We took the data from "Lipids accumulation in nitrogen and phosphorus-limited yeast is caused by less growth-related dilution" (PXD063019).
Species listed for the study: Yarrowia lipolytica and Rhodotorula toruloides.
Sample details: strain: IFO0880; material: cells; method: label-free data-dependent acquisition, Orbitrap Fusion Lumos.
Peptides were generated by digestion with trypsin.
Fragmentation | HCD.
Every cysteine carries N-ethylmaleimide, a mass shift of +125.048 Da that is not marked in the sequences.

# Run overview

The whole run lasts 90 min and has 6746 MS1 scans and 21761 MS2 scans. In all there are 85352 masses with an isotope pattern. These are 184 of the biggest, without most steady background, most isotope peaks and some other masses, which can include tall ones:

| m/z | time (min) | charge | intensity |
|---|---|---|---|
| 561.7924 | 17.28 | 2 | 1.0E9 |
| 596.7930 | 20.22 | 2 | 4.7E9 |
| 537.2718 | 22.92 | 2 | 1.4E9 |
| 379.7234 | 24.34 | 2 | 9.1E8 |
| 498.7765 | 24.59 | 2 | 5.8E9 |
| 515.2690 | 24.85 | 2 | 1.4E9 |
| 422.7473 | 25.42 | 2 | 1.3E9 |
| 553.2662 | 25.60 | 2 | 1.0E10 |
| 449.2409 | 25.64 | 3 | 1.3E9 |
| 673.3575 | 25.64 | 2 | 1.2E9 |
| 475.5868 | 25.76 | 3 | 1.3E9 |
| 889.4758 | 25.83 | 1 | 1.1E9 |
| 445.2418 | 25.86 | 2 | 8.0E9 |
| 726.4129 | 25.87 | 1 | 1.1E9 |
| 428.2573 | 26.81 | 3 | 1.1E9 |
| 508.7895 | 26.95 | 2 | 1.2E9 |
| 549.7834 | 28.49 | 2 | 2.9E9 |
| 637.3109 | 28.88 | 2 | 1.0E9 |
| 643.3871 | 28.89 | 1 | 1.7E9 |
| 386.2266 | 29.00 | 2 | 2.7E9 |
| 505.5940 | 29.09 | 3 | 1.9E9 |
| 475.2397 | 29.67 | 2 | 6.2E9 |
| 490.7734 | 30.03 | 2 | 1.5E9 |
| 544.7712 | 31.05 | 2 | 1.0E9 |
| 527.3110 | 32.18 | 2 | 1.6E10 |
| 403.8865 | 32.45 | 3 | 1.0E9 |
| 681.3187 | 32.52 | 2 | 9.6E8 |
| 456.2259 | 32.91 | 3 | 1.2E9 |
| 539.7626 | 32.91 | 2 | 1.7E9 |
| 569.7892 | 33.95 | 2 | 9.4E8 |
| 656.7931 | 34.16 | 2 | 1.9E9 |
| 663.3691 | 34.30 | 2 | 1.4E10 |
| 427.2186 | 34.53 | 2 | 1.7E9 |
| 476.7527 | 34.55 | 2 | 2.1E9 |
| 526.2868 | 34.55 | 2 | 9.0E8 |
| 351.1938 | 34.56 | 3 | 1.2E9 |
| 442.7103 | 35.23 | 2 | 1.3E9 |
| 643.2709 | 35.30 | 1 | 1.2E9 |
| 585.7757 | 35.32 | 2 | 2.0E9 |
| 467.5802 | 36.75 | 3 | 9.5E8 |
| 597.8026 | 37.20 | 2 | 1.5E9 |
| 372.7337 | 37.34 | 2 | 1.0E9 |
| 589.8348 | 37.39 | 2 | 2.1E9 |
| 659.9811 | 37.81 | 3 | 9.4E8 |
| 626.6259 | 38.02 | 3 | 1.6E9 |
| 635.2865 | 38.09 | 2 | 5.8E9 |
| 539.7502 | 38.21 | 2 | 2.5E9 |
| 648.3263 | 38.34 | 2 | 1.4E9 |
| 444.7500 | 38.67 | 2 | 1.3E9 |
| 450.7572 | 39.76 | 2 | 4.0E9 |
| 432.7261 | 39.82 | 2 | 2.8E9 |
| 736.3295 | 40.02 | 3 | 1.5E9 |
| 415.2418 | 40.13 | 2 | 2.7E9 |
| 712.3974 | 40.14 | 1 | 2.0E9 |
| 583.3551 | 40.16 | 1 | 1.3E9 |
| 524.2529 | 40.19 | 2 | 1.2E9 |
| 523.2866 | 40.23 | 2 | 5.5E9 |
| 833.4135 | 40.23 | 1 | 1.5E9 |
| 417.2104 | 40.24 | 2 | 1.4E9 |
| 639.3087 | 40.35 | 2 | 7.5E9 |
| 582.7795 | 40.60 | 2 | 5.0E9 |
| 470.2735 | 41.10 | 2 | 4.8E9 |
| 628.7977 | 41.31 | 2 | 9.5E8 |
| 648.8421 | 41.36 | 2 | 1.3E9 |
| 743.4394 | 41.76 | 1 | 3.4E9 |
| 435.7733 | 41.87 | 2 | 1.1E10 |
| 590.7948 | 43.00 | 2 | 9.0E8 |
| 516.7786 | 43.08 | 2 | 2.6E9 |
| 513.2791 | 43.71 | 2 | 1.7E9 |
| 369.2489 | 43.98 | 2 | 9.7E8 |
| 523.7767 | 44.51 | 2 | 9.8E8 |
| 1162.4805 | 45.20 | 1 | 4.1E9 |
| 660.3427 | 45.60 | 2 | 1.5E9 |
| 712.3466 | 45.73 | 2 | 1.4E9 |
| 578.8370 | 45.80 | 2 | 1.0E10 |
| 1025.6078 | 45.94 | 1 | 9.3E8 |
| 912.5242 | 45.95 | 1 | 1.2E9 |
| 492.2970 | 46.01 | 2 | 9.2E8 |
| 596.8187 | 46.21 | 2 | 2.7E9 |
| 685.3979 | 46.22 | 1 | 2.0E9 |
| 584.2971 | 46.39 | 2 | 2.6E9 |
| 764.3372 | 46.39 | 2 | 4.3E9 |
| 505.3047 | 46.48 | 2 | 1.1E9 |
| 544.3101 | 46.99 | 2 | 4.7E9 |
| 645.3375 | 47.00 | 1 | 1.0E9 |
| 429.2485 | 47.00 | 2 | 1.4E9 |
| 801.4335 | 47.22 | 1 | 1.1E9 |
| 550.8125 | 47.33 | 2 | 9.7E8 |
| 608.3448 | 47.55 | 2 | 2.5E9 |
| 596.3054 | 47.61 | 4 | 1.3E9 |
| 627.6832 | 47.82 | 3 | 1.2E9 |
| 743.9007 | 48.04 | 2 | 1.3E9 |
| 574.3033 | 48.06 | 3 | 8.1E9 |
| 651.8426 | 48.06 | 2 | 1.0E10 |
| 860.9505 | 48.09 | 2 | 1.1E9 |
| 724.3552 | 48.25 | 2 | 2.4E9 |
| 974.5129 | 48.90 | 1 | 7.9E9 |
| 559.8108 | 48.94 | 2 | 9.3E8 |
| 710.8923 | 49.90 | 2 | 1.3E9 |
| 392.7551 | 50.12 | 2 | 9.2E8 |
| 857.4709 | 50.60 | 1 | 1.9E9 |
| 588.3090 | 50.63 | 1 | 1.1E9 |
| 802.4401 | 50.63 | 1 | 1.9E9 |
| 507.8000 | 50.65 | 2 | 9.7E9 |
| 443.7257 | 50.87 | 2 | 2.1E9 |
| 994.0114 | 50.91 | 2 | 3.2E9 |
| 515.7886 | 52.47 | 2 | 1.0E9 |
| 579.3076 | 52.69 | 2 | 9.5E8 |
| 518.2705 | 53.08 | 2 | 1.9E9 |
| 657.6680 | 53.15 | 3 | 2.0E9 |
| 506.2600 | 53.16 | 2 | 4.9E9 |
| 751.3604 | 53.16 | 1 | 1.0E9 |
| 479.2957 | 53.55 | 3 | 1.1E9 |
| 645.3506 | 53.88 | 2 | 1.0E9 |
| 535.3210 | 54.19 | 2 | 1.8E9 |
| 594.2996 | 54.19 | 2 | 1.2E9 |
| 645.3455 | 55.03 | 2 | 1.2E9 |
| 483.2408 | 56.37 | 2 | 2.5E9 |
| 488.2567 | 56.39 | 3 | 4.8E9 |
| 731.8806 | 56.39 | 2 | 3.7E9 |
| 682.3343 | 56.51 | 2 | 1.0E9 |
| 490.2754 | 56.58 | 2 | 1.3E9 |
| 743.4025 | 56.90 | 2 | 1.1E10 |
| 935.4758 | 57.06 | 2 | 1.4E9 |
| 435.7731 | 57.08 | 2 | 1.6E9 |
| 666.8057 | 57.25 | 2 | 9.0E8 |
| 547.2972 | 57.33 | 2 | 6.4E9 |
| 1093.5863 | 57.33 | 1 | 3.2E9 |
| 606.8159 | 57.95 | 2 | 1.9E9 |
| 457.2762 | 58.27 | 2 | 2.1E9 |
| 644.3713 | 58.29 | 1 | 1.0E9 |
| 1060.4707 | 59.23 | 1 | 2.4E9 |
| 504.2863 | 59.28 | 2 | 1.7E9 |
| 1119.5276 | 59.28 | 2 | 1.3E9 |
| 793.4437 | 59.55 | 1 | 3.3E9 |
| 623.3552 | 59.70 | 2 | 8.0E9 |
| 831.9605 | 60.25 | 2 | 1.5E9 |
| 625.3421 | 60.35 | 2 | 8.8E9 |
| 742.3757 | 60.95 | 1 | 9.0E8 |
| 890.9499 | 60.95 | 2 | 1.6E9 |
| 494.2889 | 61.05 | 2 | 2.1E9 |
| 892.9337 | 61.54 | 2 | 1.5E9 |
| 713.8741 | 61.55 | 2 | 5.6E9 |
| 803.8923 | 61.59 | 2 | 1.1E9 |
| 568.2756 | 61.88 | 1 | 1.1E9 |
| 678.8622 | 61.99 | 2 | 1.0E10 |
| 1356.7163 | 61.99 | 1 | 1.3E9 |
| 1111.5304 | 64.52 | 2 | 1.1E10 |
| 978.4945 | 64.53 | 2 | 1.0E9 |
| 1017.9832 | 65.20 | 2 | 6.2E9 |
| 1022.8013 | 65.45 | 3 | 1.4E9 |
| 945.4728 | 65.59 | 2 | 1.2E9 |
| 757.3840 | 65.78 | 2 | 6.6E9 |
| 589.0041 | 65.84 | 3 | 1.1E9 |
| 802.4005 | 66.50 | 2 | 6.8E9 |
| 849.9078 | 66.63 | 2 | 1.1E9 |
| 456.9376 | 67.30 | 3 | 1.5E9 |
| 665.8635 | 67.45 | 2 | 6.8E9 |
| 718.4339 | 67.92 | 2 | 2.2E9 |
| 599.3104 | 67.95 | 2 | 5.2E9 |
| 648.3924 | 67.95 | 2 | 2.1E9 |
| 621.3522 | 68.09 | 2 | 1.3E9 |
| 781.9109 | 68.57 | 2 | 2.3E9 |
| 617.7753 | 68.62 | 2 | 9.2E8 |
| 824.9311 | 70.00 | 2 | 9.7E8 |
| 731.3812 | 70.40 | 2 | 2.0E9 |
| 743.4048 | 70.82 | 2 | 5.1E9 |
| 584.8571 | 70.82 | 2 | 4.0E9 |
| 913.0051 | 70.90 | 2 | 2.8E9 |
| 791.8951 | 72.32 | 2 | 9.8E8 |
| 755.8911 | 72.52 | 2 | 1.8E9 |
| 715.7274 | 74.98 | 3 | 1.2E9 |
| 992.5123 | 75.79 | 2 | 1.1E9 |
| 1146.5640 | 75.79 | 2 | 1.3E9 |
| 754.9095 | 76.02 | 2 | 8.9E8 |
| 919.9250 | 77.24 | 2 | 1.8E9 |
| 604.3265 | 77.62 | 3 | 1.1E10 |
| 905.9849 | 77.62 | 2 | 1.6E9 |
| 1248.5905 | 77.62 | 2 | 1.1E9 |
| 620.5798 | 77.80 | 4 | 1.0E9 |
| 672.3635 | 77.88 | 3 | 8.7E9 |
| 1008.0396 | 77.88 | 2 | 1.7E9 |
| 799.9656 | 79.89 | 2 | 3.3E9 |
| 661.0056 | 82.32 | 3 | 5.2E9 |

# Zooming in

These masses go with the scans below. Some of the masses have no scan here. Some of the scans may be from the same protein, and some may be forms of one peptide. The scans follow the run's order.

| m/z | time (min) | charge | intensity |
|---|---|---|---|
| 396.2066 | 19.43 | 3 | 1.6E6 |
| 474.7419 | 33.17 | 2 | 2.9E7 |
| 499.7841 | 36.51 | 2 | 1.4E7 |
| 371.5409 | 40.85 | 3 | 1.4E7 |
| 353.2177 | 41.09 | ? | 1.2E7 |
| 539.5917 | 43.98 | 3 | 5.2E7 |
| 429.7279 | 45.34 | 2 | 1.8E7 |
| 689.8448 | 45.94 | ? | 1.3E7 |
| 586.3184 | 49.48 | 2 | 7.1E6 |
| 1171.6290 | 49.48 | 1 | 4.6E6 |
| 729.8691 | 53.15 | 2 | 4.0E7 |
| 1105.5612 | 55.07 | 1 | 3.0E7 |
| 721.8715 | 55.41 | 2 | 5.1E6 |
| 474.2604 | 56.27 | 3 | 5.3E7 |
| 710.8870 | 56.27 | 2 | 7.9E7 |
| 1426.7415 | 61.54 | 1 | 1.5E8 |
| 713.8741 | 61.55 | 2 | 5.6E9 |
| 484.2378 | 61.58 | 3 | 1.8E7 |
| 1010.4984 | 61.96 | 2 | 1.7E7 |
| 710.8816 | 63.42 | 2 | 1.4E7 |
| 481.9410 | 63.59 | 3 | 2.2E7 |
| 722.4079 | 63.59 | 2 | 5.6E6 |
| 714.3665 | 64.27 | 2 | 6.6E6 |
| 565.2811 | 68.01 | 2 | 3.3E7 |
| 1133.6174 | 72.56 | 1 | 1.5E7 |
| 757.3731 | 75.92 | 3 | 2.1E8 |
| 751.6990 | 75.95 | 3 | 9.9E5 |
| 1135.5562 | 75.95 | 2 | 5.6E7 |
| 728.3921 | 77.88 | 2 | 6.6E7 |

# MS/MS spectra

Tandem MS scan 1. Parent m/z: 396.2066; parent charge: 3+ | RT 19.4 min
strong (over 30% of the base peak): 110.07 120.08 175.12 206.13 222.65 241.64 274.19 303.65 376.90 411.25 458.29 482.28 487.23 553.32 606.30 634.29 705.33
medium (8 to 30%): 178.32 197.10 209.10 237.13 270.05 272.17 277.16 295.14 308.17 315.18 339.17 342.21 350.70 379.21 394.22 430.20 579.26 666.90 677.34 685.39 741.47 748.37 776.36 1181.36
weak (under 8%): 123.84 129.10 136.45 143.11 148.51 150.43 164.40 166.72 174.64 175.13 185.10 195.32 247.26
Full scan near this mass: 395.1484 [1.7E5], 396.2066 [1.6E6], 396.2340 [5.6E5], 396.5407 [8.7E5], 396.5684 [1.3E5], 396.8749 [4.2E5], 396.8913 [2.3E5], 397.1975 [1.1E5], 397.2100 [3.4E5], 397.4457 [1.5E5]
Peptide call: GRTN(+0.98)GFAAHVR 98%
Protein: Glutamate--cysteine ligase (FGENESH: predicted gene_2.91, A0A0K3CD10)
Fragment assignments:
- 110.07: imm. H
- 120.08: imm. F
- 175.12: y1
- 197.10: b2-NH3
- 206.13: y3 2+
- 209.10: internal-AH
- 237.13: internal-HV
- 241.64: y4 2+
- 274.19: y2
- 277.16: y5 2+
- 308.17: internal-AHV
- 315.18: b3
- 350.70: y6 2+
- 379.21: y7 2+
- 394.22: y3-NH3
- 411.25: y3
- 430.20: b4
- 482.28: y4
- 487.23: b5
- 553.32: y5
- 606.30: a6
- 634.29: b6
- 677.34: a7
- 705.33: b7
- 748.37: a8
- 776.36: b8

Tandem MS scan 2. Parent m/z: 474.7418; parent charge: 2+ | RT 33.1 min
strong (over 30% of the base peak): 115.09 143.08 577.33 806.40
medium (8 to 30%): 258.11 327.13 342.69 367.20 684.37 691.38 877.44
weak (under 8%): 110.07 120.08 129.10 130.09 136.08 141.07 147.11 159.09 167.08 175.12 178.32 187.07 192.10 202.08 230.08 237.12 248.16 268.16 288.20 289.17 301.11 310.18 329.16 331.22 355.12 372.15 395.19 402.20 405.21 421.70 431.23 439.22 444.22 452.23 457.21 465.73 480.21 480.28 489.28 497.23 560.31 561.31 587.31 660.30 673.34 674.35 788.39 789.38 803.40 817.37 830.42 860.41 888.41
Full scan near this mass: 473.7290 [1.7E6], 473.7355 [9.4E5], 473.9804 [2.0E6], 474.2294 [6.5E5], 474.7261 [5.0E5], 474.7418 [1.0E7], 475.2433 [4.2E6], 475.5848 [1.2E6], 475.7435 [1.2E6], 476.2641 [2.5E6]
Peptide call: AADNPLGYK 99%
Protein: Saccharopine dehydrogenase [NADP(+), L-glutamate-forming] (FGENESH: predicted gene_9.489, A0A0K3CKT5)
Fragment assignments:
- 115.09: a2
- 129.10: y1-H2O
- 130.09: y1-NH3
- 136.08: imm. Y
- 143.08: b2
- 147.11: y1
- 187.07: internal-AD
- 202.08: internal-DN-CO
- 230.08: internal-DN
- 258.11: b3
- 268.16: internal-PLG
- 289.17: y5 2+
- 301.11: internal-ADN
- 310.18: y2
- 327.13: internal-DNP
- 355.12: b4-NH3
- 367.20: y3
- 372.15: b4
- 395.19: y7-NH3 2+
- 431.23: internal-PLGY
- 439.22: y8 2+
- 480.28: y4
- 577.33: y5
- 674.35: y6-NH3
- 691.38: y6
- 788.39: y7-H2O
- 789.38: y7-NH3
- 806.40: y7
- 860.41: y8-NH3
- 877.44: y8

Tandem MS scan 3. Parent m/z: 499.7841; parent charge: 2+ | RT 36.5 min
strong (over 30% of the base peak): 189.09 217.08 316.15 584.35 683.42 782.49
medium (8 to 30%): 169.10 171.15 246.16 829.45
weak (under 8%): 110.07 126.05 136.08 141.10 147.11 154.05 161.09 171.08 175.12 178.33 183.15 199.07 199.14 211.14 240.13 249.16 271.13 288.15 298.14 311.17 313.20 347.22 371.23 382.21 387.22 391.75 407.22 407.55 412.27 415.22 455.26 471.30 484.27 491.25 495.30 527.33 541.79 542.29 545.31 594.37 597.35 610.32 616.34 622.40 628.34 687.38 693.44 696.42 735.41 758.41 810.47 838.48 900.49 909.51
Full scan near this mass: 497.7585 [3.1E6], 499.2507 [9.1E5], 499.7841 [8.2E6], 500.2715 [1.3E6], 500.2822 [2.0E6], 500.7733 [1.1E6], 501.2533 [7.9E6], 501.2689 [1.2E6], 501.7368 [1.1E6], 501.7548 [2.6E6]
Peptide call: SEVVGRPLAA 99%
Protein: Methylenetetrahydrofolate dehydrogenase (FGENESH: predicted gene_2.630, A0A0K3CAM5)
Fragment assignments:
- 161.09: y2
- 171.15: internal-VV-CO
- 183.15: internal-PL-CO
- 189.09: a2
- 199.07: b2-H2O
- 199.14: internal-VV
- 211.14: internal-PL
- 217.08: b2
- 288.15: a3
- 298.14: b3-H2O
- 313.20: internal-VGR
- 316.15: b3
- 371.23: y4
- 387.22: a4
- 391.75: y8 2+
- 412.27: internal-VVGR
- 415.22: b4
- 455.26: b9 2+
- 527.33: y5
- 584.35: y6
- 628.34: b6
- 683.42: y7
- 782.49: y8
- 838.48: b8
- 909.51: b9

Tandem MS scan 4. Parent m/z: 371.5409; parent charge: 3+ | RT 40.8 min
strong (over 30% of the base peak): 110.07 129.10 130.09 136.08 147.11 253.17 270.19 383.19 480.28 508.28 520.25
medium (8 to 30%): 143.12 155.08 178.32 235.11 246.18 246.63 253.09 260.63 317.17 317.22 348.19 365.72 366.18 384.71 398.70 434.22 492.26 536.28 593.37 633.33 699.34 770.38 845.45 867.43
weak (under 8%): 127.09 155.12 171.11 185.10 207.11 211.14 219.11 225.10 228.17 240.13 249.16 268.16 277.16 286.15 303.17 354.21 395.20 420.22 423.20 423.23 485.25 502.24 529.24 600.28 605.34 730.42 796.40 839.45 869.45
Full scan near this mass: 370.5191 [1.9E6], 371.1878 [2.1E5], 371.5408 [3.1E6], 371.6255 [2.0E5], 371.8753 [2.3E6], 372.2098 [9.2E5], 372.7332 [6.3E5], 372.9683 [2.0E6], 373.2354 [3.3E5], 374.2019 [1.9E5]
Peptide call: PGIDHLYAVK 99%
Protein: Saccharopine dehydrogenase [NADP(+), L-glutamate-forming] (FGENESH: predicted gene_9.489, A0A0K3CKT5)
Fragment assignments:
- 110.07: imm. H
- 127.09: a2
- 129.10: y1-H2O
- 130.09: y1-NH3
- 136.08: imm. Y
- 143.12: internal-GI-CO
- 147.11: y1
- 155.08: b2
- 171.11: internal-GI
- 207.11: internal-YA-CO
- 225.10: internal-DH-CO
- 228.17: y2-H2O
- 235.11: internal-YA
- 246.18: y2
- 249.16: internal-LY-CO
- 253.09: internal-DH
- 260.63: b5 2+
- 268.16: b3
- 277.16: internal-LY
- 317.17: b6 2+
- 317.22: y3
- 348.19: internal-LYA
- 365.72: y6 2+
- 366.18: internal-IDH
- 383.19: b4
- 398.70: b7 2+
- 423.23: y7 2+
- 434.22: b8 2+
- 480.28: y4
- 485.25: internal-HLYA
- 492.26: a5
- 502.24: b5-H2O
- 508.28: y9 2+
- 520.25: b5
- 529.24: internal-DHLY
- 593.37: y5
- 605.34: a6
- 633.33: b6
- 730.42: y6
- 796.40: b7
- 839.45: a8
- 845.45: y7
- 867.43: b8

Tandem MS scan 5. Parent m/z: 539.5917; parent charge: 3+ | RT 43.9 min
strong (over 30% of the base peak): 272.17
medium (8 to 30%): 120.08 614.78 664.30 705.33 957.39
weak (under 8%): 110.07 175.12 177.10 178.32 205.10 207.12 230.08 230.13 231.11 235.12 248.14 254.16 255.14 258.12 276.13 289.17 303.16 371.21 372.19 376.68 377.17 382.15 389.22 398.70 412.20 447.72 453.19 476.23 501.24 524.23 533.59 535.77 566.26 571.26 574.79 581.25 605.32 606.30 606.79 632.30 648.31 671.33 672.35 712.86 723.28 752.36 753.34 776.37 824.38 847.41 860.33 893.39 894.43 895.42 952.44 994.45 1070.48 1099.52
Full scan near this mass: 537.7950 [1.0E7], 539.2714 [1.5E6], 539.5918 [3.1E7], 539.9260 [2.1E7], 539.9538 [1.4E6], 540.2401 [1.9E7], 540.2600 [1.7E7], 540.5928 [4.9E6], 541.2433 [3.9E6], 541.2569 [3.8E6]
Peptide call: QFLPHM(+15.99)AAGFNDPR 99%
Protein: Saccharopine dehydrogenase [NADP(+), L-glutamate-forming] (FGENESH: predicted gene_9.489, A0A0K3CKT5)
Fragment assignments:
- 110.07: imm. H
- 120.08: imm. F
- 175.12: y1
- 177.10: internal-GF-CO
- 205.10: internal-GF
- 207.12: internal-PH-CO
- 230.08: internal-ND
- 235.12: internal-PH
- 248.14: a2
- 255.14: y2-NH3
- 258.12: b2-H2O
- 272.17: y2
- 276.13: b2
- 303.16: b5-H2O 2+
- 371.21: b3-H2O
- 372.19: b3-NH3
- 376.68: b6-H2O 2+
- 377.17: b6-NH3 2+
- 382.15: internal-PHM(+15.99)
- 389.22: b3
- 412.20: b7-H2O 2+
- 447.72: b8-H2O 2+
- 453.19: internal-PHM(+15.99)A
- 476.23: b9-H2O 2+
- 501.24: y4
- 533.59: prec-H2O 3+
- 566.26: y10 2+
- 581.25: internal-PHM(+15.99)AAG
- 605.32: b5-H2O
- 606.30: b5-NH3
- 606.79: b11-H2O 2+
- 614.78: y11 2+
- 648.31: y5
- 664.30: b12-H2O 2+
- 671.33: y12 2+
- 705.33: y6
- 752.36: b6-H2O
- 753.34: b6-NH3
- 776.37: y7
- 824.38: b7-NH3
- 847.41: y8
- 894.43: b8-H2O
- 895.42: b8-NH3
- 952.44: b9-NH3
- 994.45: y9
- 1099.52: b10-NH3

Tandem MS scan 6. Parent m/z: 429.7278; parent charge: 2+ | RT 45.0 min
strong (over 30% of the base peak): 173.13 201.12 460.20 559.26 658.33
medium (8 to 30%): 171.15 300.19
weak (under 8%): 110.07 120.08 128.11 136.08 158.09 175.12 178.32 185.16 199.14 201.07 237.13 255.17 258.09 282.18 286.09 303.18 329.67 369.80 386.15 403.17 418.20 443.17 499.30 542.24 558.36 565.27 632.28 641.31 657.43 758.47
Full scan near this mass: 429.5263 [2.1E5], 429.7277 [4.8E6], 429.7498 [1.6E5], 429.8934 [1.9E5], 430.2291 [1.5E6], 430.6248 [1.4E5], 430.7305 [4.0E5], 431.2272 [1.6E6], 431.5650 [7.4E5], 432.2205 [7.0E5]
Peptide call: SLVVGCR 99%
Protein: Saccharopine dehydrogenase [NADP(+), L-glutamate-forming] (FGENESH: predicted gene_9.489, A0A0K3CKT5)
Fragment assignments:
- 158.09: y1-NH3
- 171.15: internal-VV-CO
- 173.13: a2
- 175.12: y1
- 199.14: internal-VV
- 201.12: b2
- 258.09: internal-GC-CO
- 282.18: b3-H2O
- 286.09: internal-GC
- 300.19: b3
- 329.67: y5 2+
- 386.15: y2-NH3
- 403.17: y2
- 443.17: y3-NH3
- 460.20: y3
- 542.24: y4-NH3
- 559.26: y4
- 641.31: y5-NH3
- 658.33: y5

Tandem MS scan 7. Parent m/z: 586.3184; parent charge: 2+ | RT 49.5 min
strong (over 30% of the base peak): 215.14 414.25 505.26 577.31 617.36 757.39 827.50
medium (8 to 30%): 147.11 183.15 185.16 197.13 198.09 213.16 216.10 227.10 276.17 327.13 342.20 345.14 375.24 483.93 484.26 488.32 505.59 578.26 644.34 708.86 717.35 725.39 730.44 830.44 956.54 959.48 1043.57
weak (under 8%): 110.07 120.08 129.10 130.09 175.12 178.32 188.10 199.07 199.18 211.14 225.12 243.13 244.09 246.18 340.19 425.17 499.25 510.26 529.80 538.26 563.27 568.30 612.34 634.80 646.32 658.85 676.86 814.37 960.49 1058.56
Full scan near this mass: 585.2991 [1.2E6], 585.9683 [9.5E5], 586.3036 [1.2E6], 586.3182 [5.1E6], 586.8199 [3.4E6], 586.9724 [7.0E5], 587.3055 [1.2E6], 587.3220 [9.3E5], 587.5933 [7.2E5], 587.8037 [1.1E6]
Peptide call: QSEPIELVTR 99%
Protein: RHTO0S01e12200g1_1 (RHTO0S_01e12200g, A0A061AL31)
Fragment assignments:
- 175.12: y1
- 188.10: a2
- 198.09: b2-H2O
- 199.07: b2-NH3
- 216.10: b2
- 276.17: y2
- 327.13: b3-H2O
- 340.19: internal-EPI
- 342.20: internal-ELV
- 345.14: b3
- 375.24: y3
- 414.25: y7 2+
- 425.17: b4-NH3
- 488.32: y4
- 577.31: prec-H2O 2+
- 617.36: y5
- 730.44: y6
- 827.50: y7
- 956.54: y8
- 1043.57: y9

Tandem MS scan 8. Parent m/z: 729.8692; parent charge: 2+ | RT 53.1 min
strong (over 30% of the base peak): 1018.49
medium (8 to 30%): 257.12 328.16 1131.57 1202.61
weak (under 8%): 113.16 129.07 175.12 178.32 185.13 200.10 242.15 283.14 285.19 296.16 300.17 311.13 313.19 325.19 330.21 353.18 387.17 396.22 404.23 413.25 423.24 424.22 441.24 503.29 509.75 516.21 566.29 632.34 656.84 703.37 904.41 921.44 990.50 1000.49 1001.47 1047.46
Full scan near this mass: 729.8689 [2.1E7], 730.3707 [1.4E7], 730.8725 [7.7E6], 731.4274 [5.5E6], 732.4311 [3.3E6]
Peptide call: GAQALPW(+31.99)AEVTQR 90%
Protein: Saccharopine dehydrogenase [NADP(+), L-glutamate-forming] (FGENESH: predicted gene_9.489, A0A0K3CKT5)
Fragment assignments:
- 129.07: b2
- 175.12: y1
- 185.13: internal-AL
- 200.10: internal-AQ
- 257.12: b3
- 300.17: a4
- 311.13: b4-NH3
- 313.19: internal-QAL
- 328.16: b4
- 387.17: internal-PW(+31.99)A
- 404.23: y3
- 413.25: a5
- 423.24: b5-H2O
- 424.22: b5-NH3
- 441.24: b5
- 503.29: y4
- 509.75: y8 2+
- 516.21: internal-PW(+31.99)AE
- 566.29: y9 2+
- 632.34: y5
- 656.84: y11-H2O 2+
- 703.37: y6
- 904.41: y7-NH3
- 921.44: y7
- 1000.49: y8-H2O
- 1001.47: y8-NH3
- 1018.49: y8
- 1131.57: y9
- 1202.61: y10

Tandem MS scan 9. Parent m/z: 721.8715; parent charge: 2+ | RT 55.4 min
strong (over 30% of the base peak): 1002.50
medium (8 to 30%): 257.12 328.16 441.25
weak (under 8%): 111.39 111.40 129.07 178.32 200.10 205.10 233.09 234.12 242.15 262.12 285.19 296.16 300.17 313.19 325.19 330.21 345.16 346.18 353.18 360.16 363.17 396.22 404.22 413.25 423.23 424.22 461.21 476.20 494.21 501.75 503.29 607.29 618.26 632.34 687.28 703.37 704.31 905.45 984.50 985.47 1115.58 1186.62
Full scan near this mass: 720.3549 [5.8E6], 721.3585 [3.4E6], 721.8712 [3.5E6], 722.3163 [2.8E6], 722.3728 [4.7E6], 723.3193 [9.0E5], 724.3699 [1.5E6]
Against scan 8, this peptide measures about 16.00 Da lighter. Recurring here: that scan's b2, b3, b4, b5, y3, y4, y5 and y6. Shifted by that mass, divided by the ion's charge: that scan's y7 to 905.45, y8 to 1002.50, y8 2+ to 501.75, y9 to 1115.58, y10 to 1186.62.
Peptide call: GAQALPW(+15.99)AEVTQR 75% / something else 25%
Protein: Saccharopine dehydrogenase [NADP(+), L-glutamate-forming] (FGENESH: predicted gene_9.489, A0A0K3CKT5), if the peptide is right
Fragment assignments:
- 129.07: b2
- 200.10: internal-AQ
- 257.12: b3
- 300.17: a4
- 313.19: internal-QAL
- 328.16: b4
- 404.22: y3
- 413.25: a5
- 423.23: b5-H2O
- 424.22: b5-NH3
- 441.25: b5
- 501.75: y8 2+
- 503.29: y4
- 632.34: y5
- 703.37: y6
- 905.45: y7
- 985.47: y8-NH3
- 1002.50: y8
- 1115.58: y9
- 1186.62: y10

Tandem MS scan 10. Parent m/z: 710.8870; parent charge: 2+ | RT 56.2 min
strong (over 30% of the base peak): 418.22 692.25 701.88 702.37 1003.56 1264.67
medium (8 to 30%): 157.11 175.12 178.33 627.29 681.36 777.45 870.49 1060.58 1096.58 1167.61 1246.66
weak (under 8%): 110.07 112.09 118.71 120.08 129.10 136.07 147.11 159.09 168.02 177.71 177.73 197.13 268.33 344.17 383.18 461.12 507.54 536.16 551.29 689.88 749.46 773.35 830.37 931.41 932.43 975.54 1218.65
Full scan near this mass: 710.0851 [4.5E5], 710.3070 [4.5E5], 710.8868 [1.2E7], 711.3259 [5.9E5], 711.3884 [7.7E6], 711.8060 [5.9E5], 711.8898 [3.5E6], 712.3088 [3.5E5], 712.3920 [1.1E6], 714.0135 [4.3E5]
Peptide call: RPAPELLPEGWR 99%
Protein: Glutamate--cysteine ligase (FGENESH: predicted gene_2.91, A0A0K3CD10)
Fragment assignments:
- 112.09: imm. R-NH3
- 157.11: y1-H2O
- 159.09: imm. W
- 175.12: y1
- 344.17: y2-NH3
- 418.22: y3
- 551.29: b5
- 627.29: y5-NH3
- 701.88: prec-H2O 2+
- 702.37: prec-NH3 2+
- 749.46: a7
- 777.45: b7
- 870.49: y7
- 1003.56: b9
- 1060.58: b10
- 1096.58: y9
- 1167.61: y10
- 1218.65: a11
- 1246.66: b11
- 1264.67: y11

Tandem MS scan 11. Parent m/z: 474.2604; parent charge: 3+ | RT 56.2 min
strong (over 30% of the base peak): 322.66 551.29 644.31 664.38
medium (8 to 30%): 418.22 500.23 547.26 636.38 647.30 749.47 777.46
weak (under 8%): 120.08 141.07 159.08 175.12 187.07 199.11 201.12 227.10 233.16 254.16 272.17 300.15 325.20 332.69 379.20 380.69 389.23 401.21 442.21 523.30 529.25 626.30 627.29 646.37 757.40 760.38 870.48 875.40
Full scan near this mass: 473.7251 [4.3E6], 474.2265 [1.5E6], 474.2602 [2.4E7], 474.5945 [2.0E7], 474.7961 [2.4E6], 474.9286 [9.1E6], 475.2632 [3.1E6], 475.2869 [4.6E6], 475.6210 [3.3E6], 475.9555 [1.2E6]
The same neutral mass as scan 10, in a different charge state and at about the same time. The peaks in common include that scan's b5, b7, y1, y3 and y7.
Peptide call: RPAPELLPEGWR 99%
Protein: Glutamate--cysteine ligase (FGENESH: predicted gene_2.91, A0A0K3CD10)
Fragment assignments:
- 159.08: internal-EG-CO
- 175.12: y1
- 187.07: internal-EG
- 199.11: internal-PE-CO
- 227.10: internal-PE
- 254.16: b2
- 322.66: y5 2+
- 325.20: b3
- 332.69: b6 2+
- 379.20: y6 2+
- 389.23: b7 2+
- 418.22: y3
- 523.30: a5
- 529.25: y4-H2O
- 547.26: y4
- 551.29: b5
- 626.30: y5-H2O
- 627.29: y5-NH3
- 636.38: a6
- 644.31: y5
- 646.37: b6-H2O
- 664.38: b6
- 749.47: a7
- 757.40: y6
- 777.46: b7
- 870.48: y7

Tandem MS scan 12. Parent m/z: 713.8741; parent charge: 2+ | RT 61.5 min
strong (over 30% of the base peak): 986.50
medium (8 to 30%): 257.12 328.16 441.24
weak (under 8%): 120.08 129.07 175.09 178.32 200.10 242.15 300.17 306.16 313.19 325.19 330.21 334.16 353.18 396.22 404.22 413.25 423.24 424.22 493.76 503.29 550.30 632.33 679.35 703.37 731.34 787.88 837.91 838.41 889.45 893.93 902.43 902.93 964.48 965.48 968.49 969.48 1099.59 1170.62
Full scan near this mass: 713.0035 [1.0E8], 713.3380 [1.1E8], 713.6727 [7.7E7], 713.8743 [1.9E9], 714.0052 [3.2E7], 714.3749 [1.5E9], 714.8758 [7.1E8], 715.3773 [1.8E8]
Relative to scan 8, this peptide measures about 31.99 Da lighter. The peaks in common include scan 8's b2, b3, b4, b5, y3, y4, y5 and y6. Moved by the same mass, divided by the ion's charge: that scan's y7 to 889.45, y8 to 986.50, y8 2+ to 493.76, y9 to 1099.59, y9 2+ to 550.30.
Peptide call: GAQALPWAEVTQR 99%
Protein: Saccharopine dehydrogenase [NADP(+), L-glutamate-forming] (FGENESH: predicted gene_9.489, A0A0K3CKT5)
Fragment assignments:
- 129.07: b2
- 200.10: internal-AQ
- 257.12: b3
- 300.17: a4
- 313.19: internal-QAL
- 328.16: b4
- 404.22: y3
- 413.25: a5
- 423.24: b5-H2O
- 424.22: b5-NH3
- 441.24: b5
- 493.76: y8 2+
- 503.29: y4
- 550.30: y9 2+
- 632.33: y5
- 703.37: y6
- 889.45: y7
- 968.49: y8-H2O
- 969.48: y8-NH3
- 986.50: y8
- 1099.59: y9
- 1170.62: y10

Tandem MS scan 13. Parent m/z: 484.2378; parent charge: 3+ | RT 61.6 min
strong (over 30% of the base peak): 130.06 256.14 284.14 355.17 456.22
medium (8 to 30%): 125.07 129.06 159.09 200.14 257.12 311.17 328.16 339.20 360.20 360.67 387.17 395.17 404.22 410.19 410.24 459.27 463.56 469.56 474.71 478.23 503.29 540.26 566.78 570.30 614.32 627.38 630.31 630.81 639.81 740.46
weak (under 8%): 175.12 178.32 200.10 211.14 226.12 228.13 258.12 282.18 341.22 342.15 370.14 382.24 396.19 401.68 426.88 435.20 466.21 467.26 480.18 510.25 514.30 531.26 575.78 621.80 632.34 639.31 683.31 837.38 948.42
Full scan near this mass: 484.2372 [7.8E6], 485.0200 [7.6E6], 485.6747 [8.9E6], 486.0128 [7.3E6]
Peptide call: GAQALPWAEVTQR with an aluminium ion in place of three protons (+23.958 Da) (unlocalised) 40% / something else 60%
Protein: Saccharopine dehydrogenase [NADP(+), L-glutamate-forming] (FGENESH: predicted gene_9.489, A0A0K3CKT5), if the peptide is right
Fragment assignments:
- 129.06: b2
- 159.09: imm. W
- 175.12: y1
- 257.12: b3
- 328.16: b4
- 404.22: y3
- 478.23: prec-H2O 3+
- 503.29: y4
- 948.42: b9

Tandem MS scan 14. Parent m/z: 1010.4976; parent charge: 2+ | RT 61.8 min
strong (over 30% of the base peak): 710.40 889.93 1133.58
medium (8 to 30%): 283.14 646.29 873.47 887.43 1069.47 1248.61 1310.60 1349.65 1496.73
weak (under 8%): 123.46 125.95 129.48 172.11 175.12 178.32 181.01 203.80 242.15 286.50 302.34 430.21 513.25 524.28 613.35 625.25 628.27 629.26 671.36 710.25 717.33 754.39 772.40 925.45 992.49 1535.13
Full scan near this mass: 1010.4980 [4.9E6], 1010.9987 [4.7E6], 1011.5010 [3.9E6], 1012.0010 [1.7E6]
Peptide call: LGAPGQFTDPYYPPGGGVAR 99%
Protein: Glutamate--cysteine ligase (FGENESH: predicted gene_2.91, A0A0K3CD10)
Fragment assignments:
- 175.12: y1
- 242.15: b3
- 283.14: internal-PGQ
- 430.21: internal-PGQF
- 524.28: b6
- 613.35: y7
- 646.29: internal-PGQFTD
- 671.36: b7
- 710.40: y8
- 754.39: b8-H2O
- 772.40: b8
- 873.47: y9
- 887.43: b9
- 889.93: y17 2+
- 925.45: y18 2+
- 1133.58: y11
- 1248.61: y12
- 1310.60: b12
- 1349.65: y13
- 1496.73: y14

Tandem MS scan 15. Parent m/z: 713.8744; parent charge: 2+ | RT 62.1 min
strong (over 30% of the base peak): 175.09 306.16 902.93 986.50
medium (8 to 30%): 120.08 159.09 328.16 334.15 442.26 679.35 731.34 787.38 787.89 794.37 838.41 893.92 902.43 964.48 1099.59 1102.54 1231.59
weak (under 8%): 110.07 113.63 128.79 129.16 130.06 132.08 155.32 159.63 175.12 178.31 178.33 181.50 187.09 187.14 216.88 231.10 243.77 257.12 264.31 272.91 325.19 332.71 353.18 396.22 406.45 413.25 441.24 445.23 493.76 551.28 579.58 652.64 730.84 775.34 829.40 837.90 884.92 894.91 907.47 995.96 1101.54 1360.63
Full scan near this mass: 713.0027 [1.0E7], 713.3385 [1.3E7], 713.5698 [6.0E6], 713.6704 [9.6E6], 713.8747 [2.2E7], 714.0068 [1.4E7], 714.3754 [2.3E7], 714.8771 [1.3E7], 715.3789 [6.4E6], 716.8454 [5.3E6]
Same precursor as scan 12. Shared peaks include that scan's b3, b4, b5, y8, y8 2+ and y9.
Peptide call: GAQALPWAEVTQR 90%
Protein: Saccharopine dehydrogenase [NADP(+), L-glutamate-forming] (FGENESH: predicted gene_9.489, A0A0K3CKT5)
Fragment assignments:
- 159.09: imm. W
- 175.12: y1
- 257.12: b3
- 328.16: b4
- 413.25: a5
- 441.24: b5
- 445.23: y7 2+
- 493.76: y8 2+
- 986.50: y8
- 1099.59: y9
Likely interfering peptide: FWETITEEHGIDGQGVYR/3 at m/z 713.00, with b2 334.15, y6 679.35, y7 794.37, y9 964.48, y10 1101.54

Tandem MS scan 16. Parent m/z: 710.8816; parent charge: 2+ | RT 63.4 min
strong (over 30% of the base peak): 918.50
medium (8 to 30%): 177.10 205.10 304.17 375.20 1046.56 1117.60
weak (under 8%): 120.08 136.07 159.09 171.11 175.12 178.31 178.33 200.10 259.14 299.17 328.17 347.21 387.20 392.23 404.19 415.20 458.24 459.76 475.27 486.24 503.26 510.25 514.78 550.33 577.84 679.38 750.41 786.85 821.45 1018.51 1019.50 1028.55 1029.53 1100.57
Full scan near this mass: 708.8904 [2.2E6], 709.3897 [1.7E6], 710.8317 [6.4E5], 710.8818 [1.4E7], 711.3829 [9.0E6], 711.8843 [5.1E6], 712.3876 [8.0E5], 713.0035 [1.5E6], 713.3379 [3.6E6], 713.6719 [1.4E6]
Peptide call: GFVAQPAAEYVLR 99%
Protein: Saccharopine dehydrogenase [NADP(+), L-glutamate-forming] (FGENESH: predicted gene_9.489, A0A0K3CKT5)
Fragment assignments:
- 120.08: imm. F
- 136.07: imm. Y
- 171.11: internal-VA
- 175.12: y1
- 177.10: a2
- 200.10: internal-AQ
- 205.10: b2
- 299.17: internal-VAQ
- 304.17: b3
- 347.21: a4
- 375.20: b4
- 459.76: y8 2+
- 475.27: a5
- 486.24: b5-NH3
- 503.26: b5
- 514.78: y9-H2O 2+
- 550.33: y4
- 679.38: y5
- 750.41: y6
- 821.45: y7
- 918.50: y8
- 1028.55: y9-H2O
- 1029.53: y9-NH3
- 1046.56: y9
- 1100.57: y10-NH3
- 1117.60: y10

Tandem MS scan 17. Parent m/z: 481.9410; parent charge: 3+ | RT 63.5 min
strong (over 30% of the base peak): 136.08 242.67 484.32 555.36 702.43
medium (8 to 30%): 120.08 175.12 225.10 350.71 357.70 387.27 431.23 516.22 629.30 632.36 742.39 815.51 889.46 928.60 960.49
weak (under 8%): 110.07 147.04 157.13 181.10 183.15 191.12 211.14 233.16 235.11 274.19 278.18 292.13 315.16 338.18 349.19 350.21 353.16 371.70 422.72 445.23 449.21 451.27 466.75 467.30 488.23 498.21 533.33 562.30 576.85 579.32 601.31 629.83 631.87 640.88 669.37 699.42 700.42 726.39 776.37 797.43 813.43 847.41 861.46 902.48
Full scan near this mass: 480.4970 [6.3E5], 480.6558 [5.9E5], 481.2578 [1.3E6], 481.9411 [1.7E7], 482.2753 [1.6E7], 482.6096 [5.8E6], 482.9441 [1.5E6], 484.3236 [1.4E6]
Peptide call: YQSHILFAPIVR 99%
Protein: FGENESH: predicted gene_8.73 protein (FGENESH: predicted gene_8.73, A0A0K3CIA7)
Fragment assignments:
- 110.07: imm. H
- 120.08: imm. F
- 136.08: imm. Y
- 175.12: y1
- 183.15: internal-PI-CO
- 211.14: internal-PI
- 225.10: internal-SH
- 242.67: y4 2+
- 274.19: y2
- 278.18: y5 2+
- 292.13: b2
- 315.16: b5 2+
- 338.18: internal-SHI
- 353.16: internal-QSH
- 371.70: b6 2+
- 387.27: y3
- 445.23: b7 2+
- 451.27: internal-SHIL
- 467.30: y4-NH3
- 484.32: y4
- 488.23: a4
- 498.21: b4-H2O
- 516.22: b4
- 533.33: y9 2+
- 555.36: y5
- 576.85: y10 2+
- 601.31: a5
- 629.30: b5
- 631.87: y11-H2O 2+
- 632.36: y11-NH3 2+
- 640.88: y11 2+
- 702.43: y6
- 742.39: b6
- 815.51: y7
- 861.46: a7
- 889.46: b7
- 928.60: y8
- 960.49: b8

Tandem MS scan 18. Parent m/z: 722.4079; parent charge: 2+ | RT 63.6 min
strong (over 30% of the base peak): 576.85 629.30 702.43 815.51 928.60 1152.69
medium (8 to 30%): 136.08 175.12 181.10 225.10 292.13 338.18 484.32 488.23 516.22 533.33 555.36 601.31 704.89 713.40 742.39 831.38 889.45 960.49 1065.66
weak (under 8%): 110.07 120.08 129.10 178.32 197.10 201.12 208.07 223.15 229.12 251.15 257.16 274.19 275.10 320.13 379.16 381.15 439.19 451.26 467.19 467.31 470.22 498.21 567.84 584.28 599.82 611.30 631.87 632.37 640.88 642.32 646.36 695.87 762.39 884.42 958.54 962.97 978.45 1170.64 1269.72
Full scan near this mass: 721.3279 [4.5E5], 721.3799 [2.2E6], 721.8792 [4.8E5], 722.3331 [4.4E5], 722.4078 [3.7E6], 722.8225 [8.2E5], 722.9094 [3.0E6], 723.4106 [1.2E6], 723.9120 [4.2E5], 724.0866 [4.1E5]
Same neutral mass as scan 17, in a different charge state and at about the same time. Recurring here: scan 17's y4, y5, y6, y7, y8, y9 2+, y10 2+ and y11 2+.
Peptide call: YQSHILFAPIVR 99%
Protein: FGENESH: predicted gene_8.73 protein (FGENESH: predicted gene_8.73, A0A0K3CIA7)
Fragment assignments:
- 110.07: imm. H
- 120.08: imm. F
- 136.08: imm. Y
- 175.12: y1
- 197.10: internal-SH-CO
- 223.15: internal-HI-CO
- 225.10: internal-SH
- 251.15: internal-HI
- 257.16: y2-NH3
- 274.19: y2
- 275.10: b2-NH3
- 292.13: b2
- 338.18: internal-SHI
- 379.16: b3
- 451.26: internal-SHIL
- 484.32: y4
- 488.23: a4
- 498.21: b4-H2O
- 516.22: b4
- 533.33: y9 2+
- 555.36: y5
- 567.84: y10-H2O 2+
- 576.85: y10 2+
- 601.31: a5
- 611.30: b5-H2O
- 629.30: b5
- 631.87: y11-H2O 2+
- 632.37: y11-NH3 2+
- 640.88: y11 2+
- 702.43: y6
- 713.40: prec-H2O 2+
- 742.39: b6
- 815.51: y7
- 889.45: b7
- 928.60: y8
- 960.49: b8
- 1065.66: y9
- 1152.69: y10
- 1170.64: b10

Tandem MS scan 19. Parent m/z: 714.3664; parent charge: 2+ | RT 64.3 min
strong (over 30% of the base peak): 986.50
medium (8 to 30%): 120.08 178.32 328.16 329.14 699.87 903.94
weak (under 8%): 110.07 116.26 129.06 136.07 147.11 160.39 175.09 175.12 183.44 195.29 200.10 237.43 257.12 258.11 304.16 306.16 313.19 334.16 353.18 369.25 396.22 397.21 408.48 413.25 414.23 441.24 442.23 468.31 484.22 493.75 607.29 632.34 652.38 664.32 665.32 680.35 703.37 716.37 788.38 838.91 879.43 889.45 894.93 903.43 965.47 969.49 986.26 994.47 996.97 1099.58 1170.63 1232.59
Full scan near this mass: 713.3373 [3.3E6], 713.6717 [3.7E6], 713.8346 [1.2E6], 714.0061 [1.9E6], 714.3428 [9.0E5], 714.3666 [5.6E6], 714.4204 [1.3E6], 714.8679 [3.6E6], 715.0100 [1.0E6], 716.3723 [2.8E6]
Relative to scan 15, the neutral mass is about 0.98 Da heavier. Shared peaks include that scan's y1, y8, y8 2+ and y9. Moved by the same mass: scan 15's b3 to 258.11, b4 to 329.14, b5 to 442.23.
Peptide call: GAQ(+0.98)ALPWAEVTQR 95%
Protein: Saccharopine dehydrogenase [NADP(+), L-glutamate-forming] (FGENESH: predicted gene_9.489, A0A0K3CKT5)
Fragment assignments:
- 129.06: b2
- 175.12: y1
- 258.11: b3
- 329.14: b4
- 414.23: a5
- 442.23: b5
- 484.22: internal-PWAE
- 493.75: y8 2+
- 632.34: y5
- 703.37: y6
- 889.45: y7
- 986.50: y8
- 1099.58: y9
- 1170.63: y10

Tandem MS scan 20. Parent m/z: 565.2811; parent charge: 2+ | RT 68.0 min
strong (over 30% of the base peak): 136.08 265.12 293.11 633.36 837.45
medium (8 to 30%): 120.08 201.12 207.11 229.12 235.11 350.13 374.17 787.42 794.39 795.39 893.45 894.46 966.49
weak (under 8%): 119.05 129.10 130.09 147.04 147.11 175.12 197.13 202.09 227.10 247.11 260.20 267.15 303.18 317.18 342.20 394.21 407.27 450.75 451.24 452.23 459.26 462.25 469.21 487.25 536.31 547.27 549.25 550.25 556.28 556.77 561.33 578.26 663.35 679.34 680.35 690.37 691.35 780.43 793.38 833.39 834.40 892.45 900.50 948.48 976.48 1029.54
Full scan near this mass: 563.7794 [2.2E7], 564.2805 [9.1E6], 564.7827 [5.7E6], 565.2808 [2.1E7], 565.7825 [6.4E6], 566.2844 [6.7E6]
Peptide call: YQ(+0.98)GFPEFIK 99%
Protein: Saccharopine dehydrogenase [NADP(+), L-glutamate-forming] (FGENESH: predicted gene_9.489, A0A0K3CKT5)
Fragment assignments:
- 120.08: imm. F
- 129.10: y1-H2O
- 130.09: y1-NH3
- 136.08: imm. Y
- 147.11: y1
- 227.10: internal-PE
- 260.20: y2
- 265.12: a2
- 293.11: b2
- 317.18: y5 2+
- 350.13: b3
- 374.17: internal-FPE
- 407.27: y3
- 487.25: internal-PEFI
- 536.31: y4
- 556.28: prec-H2O 2+
- 556.77: prec-NH3 2+
- 633.36: y5
- 780.43: y6
- 837.45: y7
- 948.48: y8-H2O
- 966.49: y8

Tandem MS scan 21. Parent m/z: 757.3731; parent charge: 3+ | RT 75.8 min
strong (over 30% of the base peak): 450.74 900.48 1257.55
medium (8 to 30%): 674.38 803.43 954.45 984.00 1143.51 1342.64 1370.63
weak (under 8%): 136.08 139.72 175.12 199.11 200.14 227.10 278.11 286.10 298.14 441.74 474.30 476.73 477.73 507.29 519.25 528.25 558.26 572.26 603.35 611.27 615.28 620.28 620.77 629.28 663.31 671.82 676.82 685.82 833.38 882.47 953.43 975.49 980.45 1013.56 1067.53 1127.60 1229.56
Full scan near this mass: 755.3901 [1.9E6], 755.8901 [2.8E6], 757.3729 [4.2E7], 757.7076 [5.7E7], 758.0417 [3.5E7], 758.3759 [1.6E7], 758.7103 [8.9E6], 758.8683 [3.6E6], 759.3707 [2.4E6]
Peptide call: DSTPFREFYNIPEAETVVR 99%
Protein: Saccharopine dehydrogenase [NADP(+), L-glutamate-forming] (FGENESH: predicted gene_9.489, A0A0K3CKT5)
Fragment assignments:
- 136.08: imm. Y
- 175.12: y1
- 199.11: internal-TP
- 227.10: internal-PE
- 278.11: internal-YN
- 286.10: b3-H2O
- 298.14: internal-PEA
- 441.74: y8-H2O 2+
- 450.74: y8 2+
- 474.30: y4
- 507.29: y9 2+
- 572.26: b9 2+
- 603.35: y5
- 620.28: b10-H2O 2+
- 620.77: b10-NH3 2+
- 629.28: b10 2+
- 674.38: y6
- 676.82: b11-H2O 2+
- 685.82: b11 2+
- 803.43: y7
- 833.38: b7
- 882.47: y8-H2O
- 900.48: y8
- 975.49: y16-NH3 2+
- 980.45: b8
- 984.00: y16 2+
- 1013.56: y9
- 1127.60: y10
- 1143.51: b9
- 1229.56: a10
- 1257.55: b10
- 1342.64: a11
- 1370.63: b11

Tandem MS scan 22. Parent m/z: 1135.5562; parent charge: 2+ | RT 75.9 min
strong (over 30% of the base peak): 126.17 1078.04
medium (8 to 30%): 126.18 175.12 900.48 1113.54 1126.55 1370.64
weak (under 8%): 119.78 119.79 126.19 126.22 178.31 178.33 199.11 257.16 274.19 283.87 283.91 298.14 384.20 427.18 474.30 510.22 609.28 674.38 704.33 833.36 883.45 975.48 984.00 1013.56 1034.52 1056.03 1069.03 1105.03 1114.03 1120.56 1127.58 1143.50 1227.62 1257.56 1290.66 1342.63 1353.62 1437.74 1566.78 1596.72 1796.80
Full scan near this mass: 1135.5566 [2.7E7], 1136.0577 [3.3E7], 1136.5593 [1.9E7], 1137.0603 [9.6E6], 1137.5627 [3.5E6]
The same neutral mass as scan 21, in a different charge state and at about the same time. The peaks in common include that scan's b10, b11, y1, y4, y6, y8, y9 and y16 2+.
Peptide call: DSTPFREFYNIPEAETVVR 99%
Protein: Saccharopine dehydrogenase [NADP(+), L-glutamate-forming] (FGENESH: predicted gene_9.489, A0A0K3CKT5)
Fragment assignments:
- 175.12: y1
- 199.11: internal-TP
- 257.16: y2-NH3
- 274.19: y2
- 298.14: internal-PEA
- 427.18: internal-PEAE
- 474.30: y4
- 674.38: y6
- 704.33: b6
- 883.45: y8-NH3
- 900.48: y8
- 975.48: y16-NH3 2+
- 984.00: y16 2+
- 1013.56: y9
- 1034.52: y17 2+
- 1069.03: y18-H2O 2+
- 1078.04: y18 2+
- 1126.55: prec-H2O 2+
- 1143.50: b9
- 1257.56: b10
- 1290.66: y11
- 1342.63: a11
- 1353.62: b11-NH3
- 1370.64: b11
- 1437.74: y12
- 1566.78: y13
- 1596.72: b13
- 1796.80: b15

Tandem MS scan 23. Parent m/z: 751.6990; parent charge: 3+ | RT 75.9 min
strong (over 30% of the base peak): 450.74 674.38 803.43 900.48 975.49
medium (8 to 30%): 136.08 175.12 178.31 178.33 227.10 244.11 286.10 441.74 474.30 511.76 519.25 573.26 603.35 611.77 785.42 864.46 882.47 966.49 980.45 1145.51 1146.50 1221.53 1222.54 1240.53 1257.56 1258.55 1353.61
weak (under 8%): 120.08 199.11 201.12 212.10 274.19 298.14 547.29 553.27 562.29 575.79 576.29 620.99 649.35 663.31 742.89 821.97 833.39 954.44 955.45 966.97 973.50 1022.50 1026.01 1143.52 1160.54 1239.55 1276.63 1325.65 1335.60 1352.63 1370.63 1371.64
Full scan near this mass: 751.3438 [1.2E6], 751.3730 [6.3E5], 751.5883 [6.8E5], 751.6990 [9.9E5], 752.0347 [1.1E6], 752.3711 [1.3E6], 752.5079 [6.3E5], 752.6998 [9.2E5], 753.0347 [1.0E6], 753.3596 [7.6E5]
Compared with scan 21, the neutral mass is about 17.02 Da lighter. The peaks in common include scan 21's b9, y1, y4, y5, y6, y7, y8 and y8 2+. Moved by the same mass, divided by the ion's charge: that scan's b10 to 1240.53, b11 to 1353.61, y16 2+ to 975.49.
Peptide call: DSTPFREFYN(-17.03)IPEAETVVR 70% / something else 30%
Protein: Saccharopine dehydrogenase [NADP(+), L-glutamate-forming] (FGENESH: predicted gene_9.489, A0A0K3CKT5), if the peptide is right
Fragment assignments:
- 120.08: imm. F
- 136.08: imm. Y
- 175.12: y1
- 199.11: internal-TP
- 201.12: internal-TV
- 227.10: internal-PE
- 274.19: y2
- 286.10: b3-H2O
- 441.74: y8-H2O 2+
- 450.74: y8 2+
- 474.30: y4
- 547.29: y10-NH3 2+
- 603.35: y5
- 674.38: y6
- 785.42: y7-H2O
- 803.43: y7
- 833.39: b7
- 882.47: y8-H2O
- 900.48: y8
- 966.49: y16-H2O 2+
- 966.97: y16-NH3 2+
- 975.49: y16 2+
- 980.45: b8
- 1026.01: y17 2+
- 1143.52: b9
- 1240.53: b10
- 1335.60: b11-H2O
- 1353.61: b11

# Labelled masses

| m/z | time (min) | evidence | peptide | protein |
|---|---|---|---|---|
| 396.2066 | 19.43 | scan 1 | GRTN(+0.98)GFAAHVR | Glutamate--cysteine ligase (A0A0K3CD10) |
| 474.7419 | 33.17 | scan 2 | AADNPLGYK | Saccharopine dehydrogenase [NADP(+), L-glutamate-forming] (A0A0K3CKT5) |
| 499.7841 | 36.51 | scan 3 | SEVVGRPLAA | Methylenetetrahydrofolate dehydrogenase (A0A0K3CAM5) |
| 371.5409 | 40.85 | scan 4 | PGIDHLYAVK | Saccharopine dehydrogenase [NADP(+), L-glutamate-forming] (A0A0K3CKT5) |
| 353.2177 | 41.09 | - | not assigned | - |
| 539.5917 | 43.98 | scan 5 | QFLPHM(+15.99)AAGFNDPR | Saccharopine dehydrogenase [NADP(+), L-glutamate-forming] (A0A0K3CKT5) |
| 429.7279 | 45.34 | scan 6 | SLVVGCR | Saccharopine dehydrogenase [NADP(+), L-glutamate-forming] (A0A0K3CKT5) |
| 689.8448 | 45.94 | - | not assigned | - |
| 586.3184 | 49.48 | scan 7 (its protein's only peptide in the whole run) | QSEPIELVTR | RHTO0S01e12200g1_1 (A0A061AL31) (rests on one peptide) |
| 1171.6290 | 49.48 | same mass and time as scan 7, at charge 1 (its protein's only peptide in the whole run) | QSEPIELVTR | RHTO0S01e12200g1_1 (A0A061AL31) (rests on one peptide) |
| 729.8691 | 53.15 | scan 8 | GAQALPW(+31.99)AEVTQR | Saccharopine dehydrogenase [NADP(+), L-glutamate-forming] (A0A0K3CKT5) |
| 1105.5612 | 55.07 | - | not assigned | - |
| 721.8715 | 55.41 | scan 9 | GAQALPW(+15.99)AEVTQR (uncertain) | Saccharopine dehydrogenase [NADP(+), L-glutamate-forming] (A0A0K3CKT5), if the peptide is right |
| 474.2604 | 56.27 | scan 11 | RPAPELLPEGWR | Glutamate--cysteine ligase (A0A0K3CD10) |
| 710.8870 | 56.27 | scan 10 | RPAPELLPEGWR | Glutamate--cysteine ligase (A0A0K3CD10) |
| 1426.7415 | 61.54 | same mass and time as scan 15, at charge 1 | GAQALPWAEVTQR | Saccharopine dehydrogenase [NADP(+), L-glutamate-forming] (A0A0K3CKT5) |
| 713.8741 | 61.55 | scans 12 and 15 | GAQALPWAEVTQR | Saccharopine dehydrogenase [NADP(+), L-glutamate-forming] (A0A0K3CKT5) |
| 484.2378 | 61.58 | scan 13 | GAQALPWAEVTQR, carrying an aluminium ion in place of three protons (+23.958 Da) at an undetermined site (only a guess) | Saccharopine dehydrogenase [NADP(+), L-glutamate-forming] (A0A0K3CKT5), if the peptide is right |
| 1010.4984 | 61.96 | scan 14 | LGAPGQFTDPYYPPGGGVAR | Glutamate--cysteine ligase (A0A0K3CD10) |
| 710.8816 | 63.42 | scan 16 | GFVAQPAAEYVLR | Saccharopine dehydrogenase [NADP(+), L-glutamate-forming] (A0A0K3CKT5) |
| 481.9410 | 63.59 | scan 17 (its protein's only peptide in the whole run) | YQSHILFAPIVR | FGENESH: predicted gene_8.73 protein (A0A0K3CIA7) (rests on one peptide) |
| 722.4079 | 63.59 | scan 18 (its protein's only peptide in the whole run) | YQSHILFAPIVR | FGENESH: predicted gene_8.73 protein (A0A0K3CIA7) (rests on one peptide) |
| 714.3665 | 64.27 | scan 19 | GAQ(+0.98)ALPWAEVTQR | Saccharopine dehydrogenase [NADP(+), L-glutamate-forming] (A0A0K3CKT5) |
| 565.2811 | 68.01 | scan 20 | YQ(+0.98)GFPEFIK | Saccharopine dehydrogenase [NADP(+), L-glutamate-forming] (A0A0K3CKT5) |
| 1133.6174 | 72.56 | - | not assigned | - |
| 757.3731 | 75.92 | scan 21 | DSTPFREFYNIPEAETVVR | Saccharopine dehydrogenase [NADP(+), L-glutamate-forming] (A0A0K3CKT5) |
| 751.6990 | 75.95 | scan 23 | DSTPFREFYN(-17.03)IPEAETVVR (uncertain) | Saccharopine dehydrogenase [NADP(+), L-glutamate-forming] (A0A0K3CKT5), if the peptide is right |
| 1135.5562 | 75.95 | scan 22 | DSTPFREFYNIPEAETVVR | Saccharopine dehydrogenase [NADP(+), L-glutamate-forming] (A0A0K3CKT5) |
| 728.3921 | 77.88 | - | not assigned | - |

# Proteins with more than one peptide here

- Scans 1, 10, 11 and 14: 3 peptides of Glutamate--cysteine ligase (FGENESH: predicted gene_2.91, A0A0K3CD10). These scans cover residues 169-188, 557-567 and 710-721 of its 784 residues.
- Scans 2, 4, 5, 6, 8, 12, 15, 16, 19, 20, 21 and 22: 8 peptides of Saccharopine dehydrogenase [NADP(+), L-glutamate-forming] (FGENESH: predicted gene_9.489, A0A0K3CKT5). These scans cover residues 167-180, 346-358, 363-369, 463-472, 499-507, 561-579, 584-592 and 611-623 of its 788 residues. Scans 9, 13 and 23 may belong here too.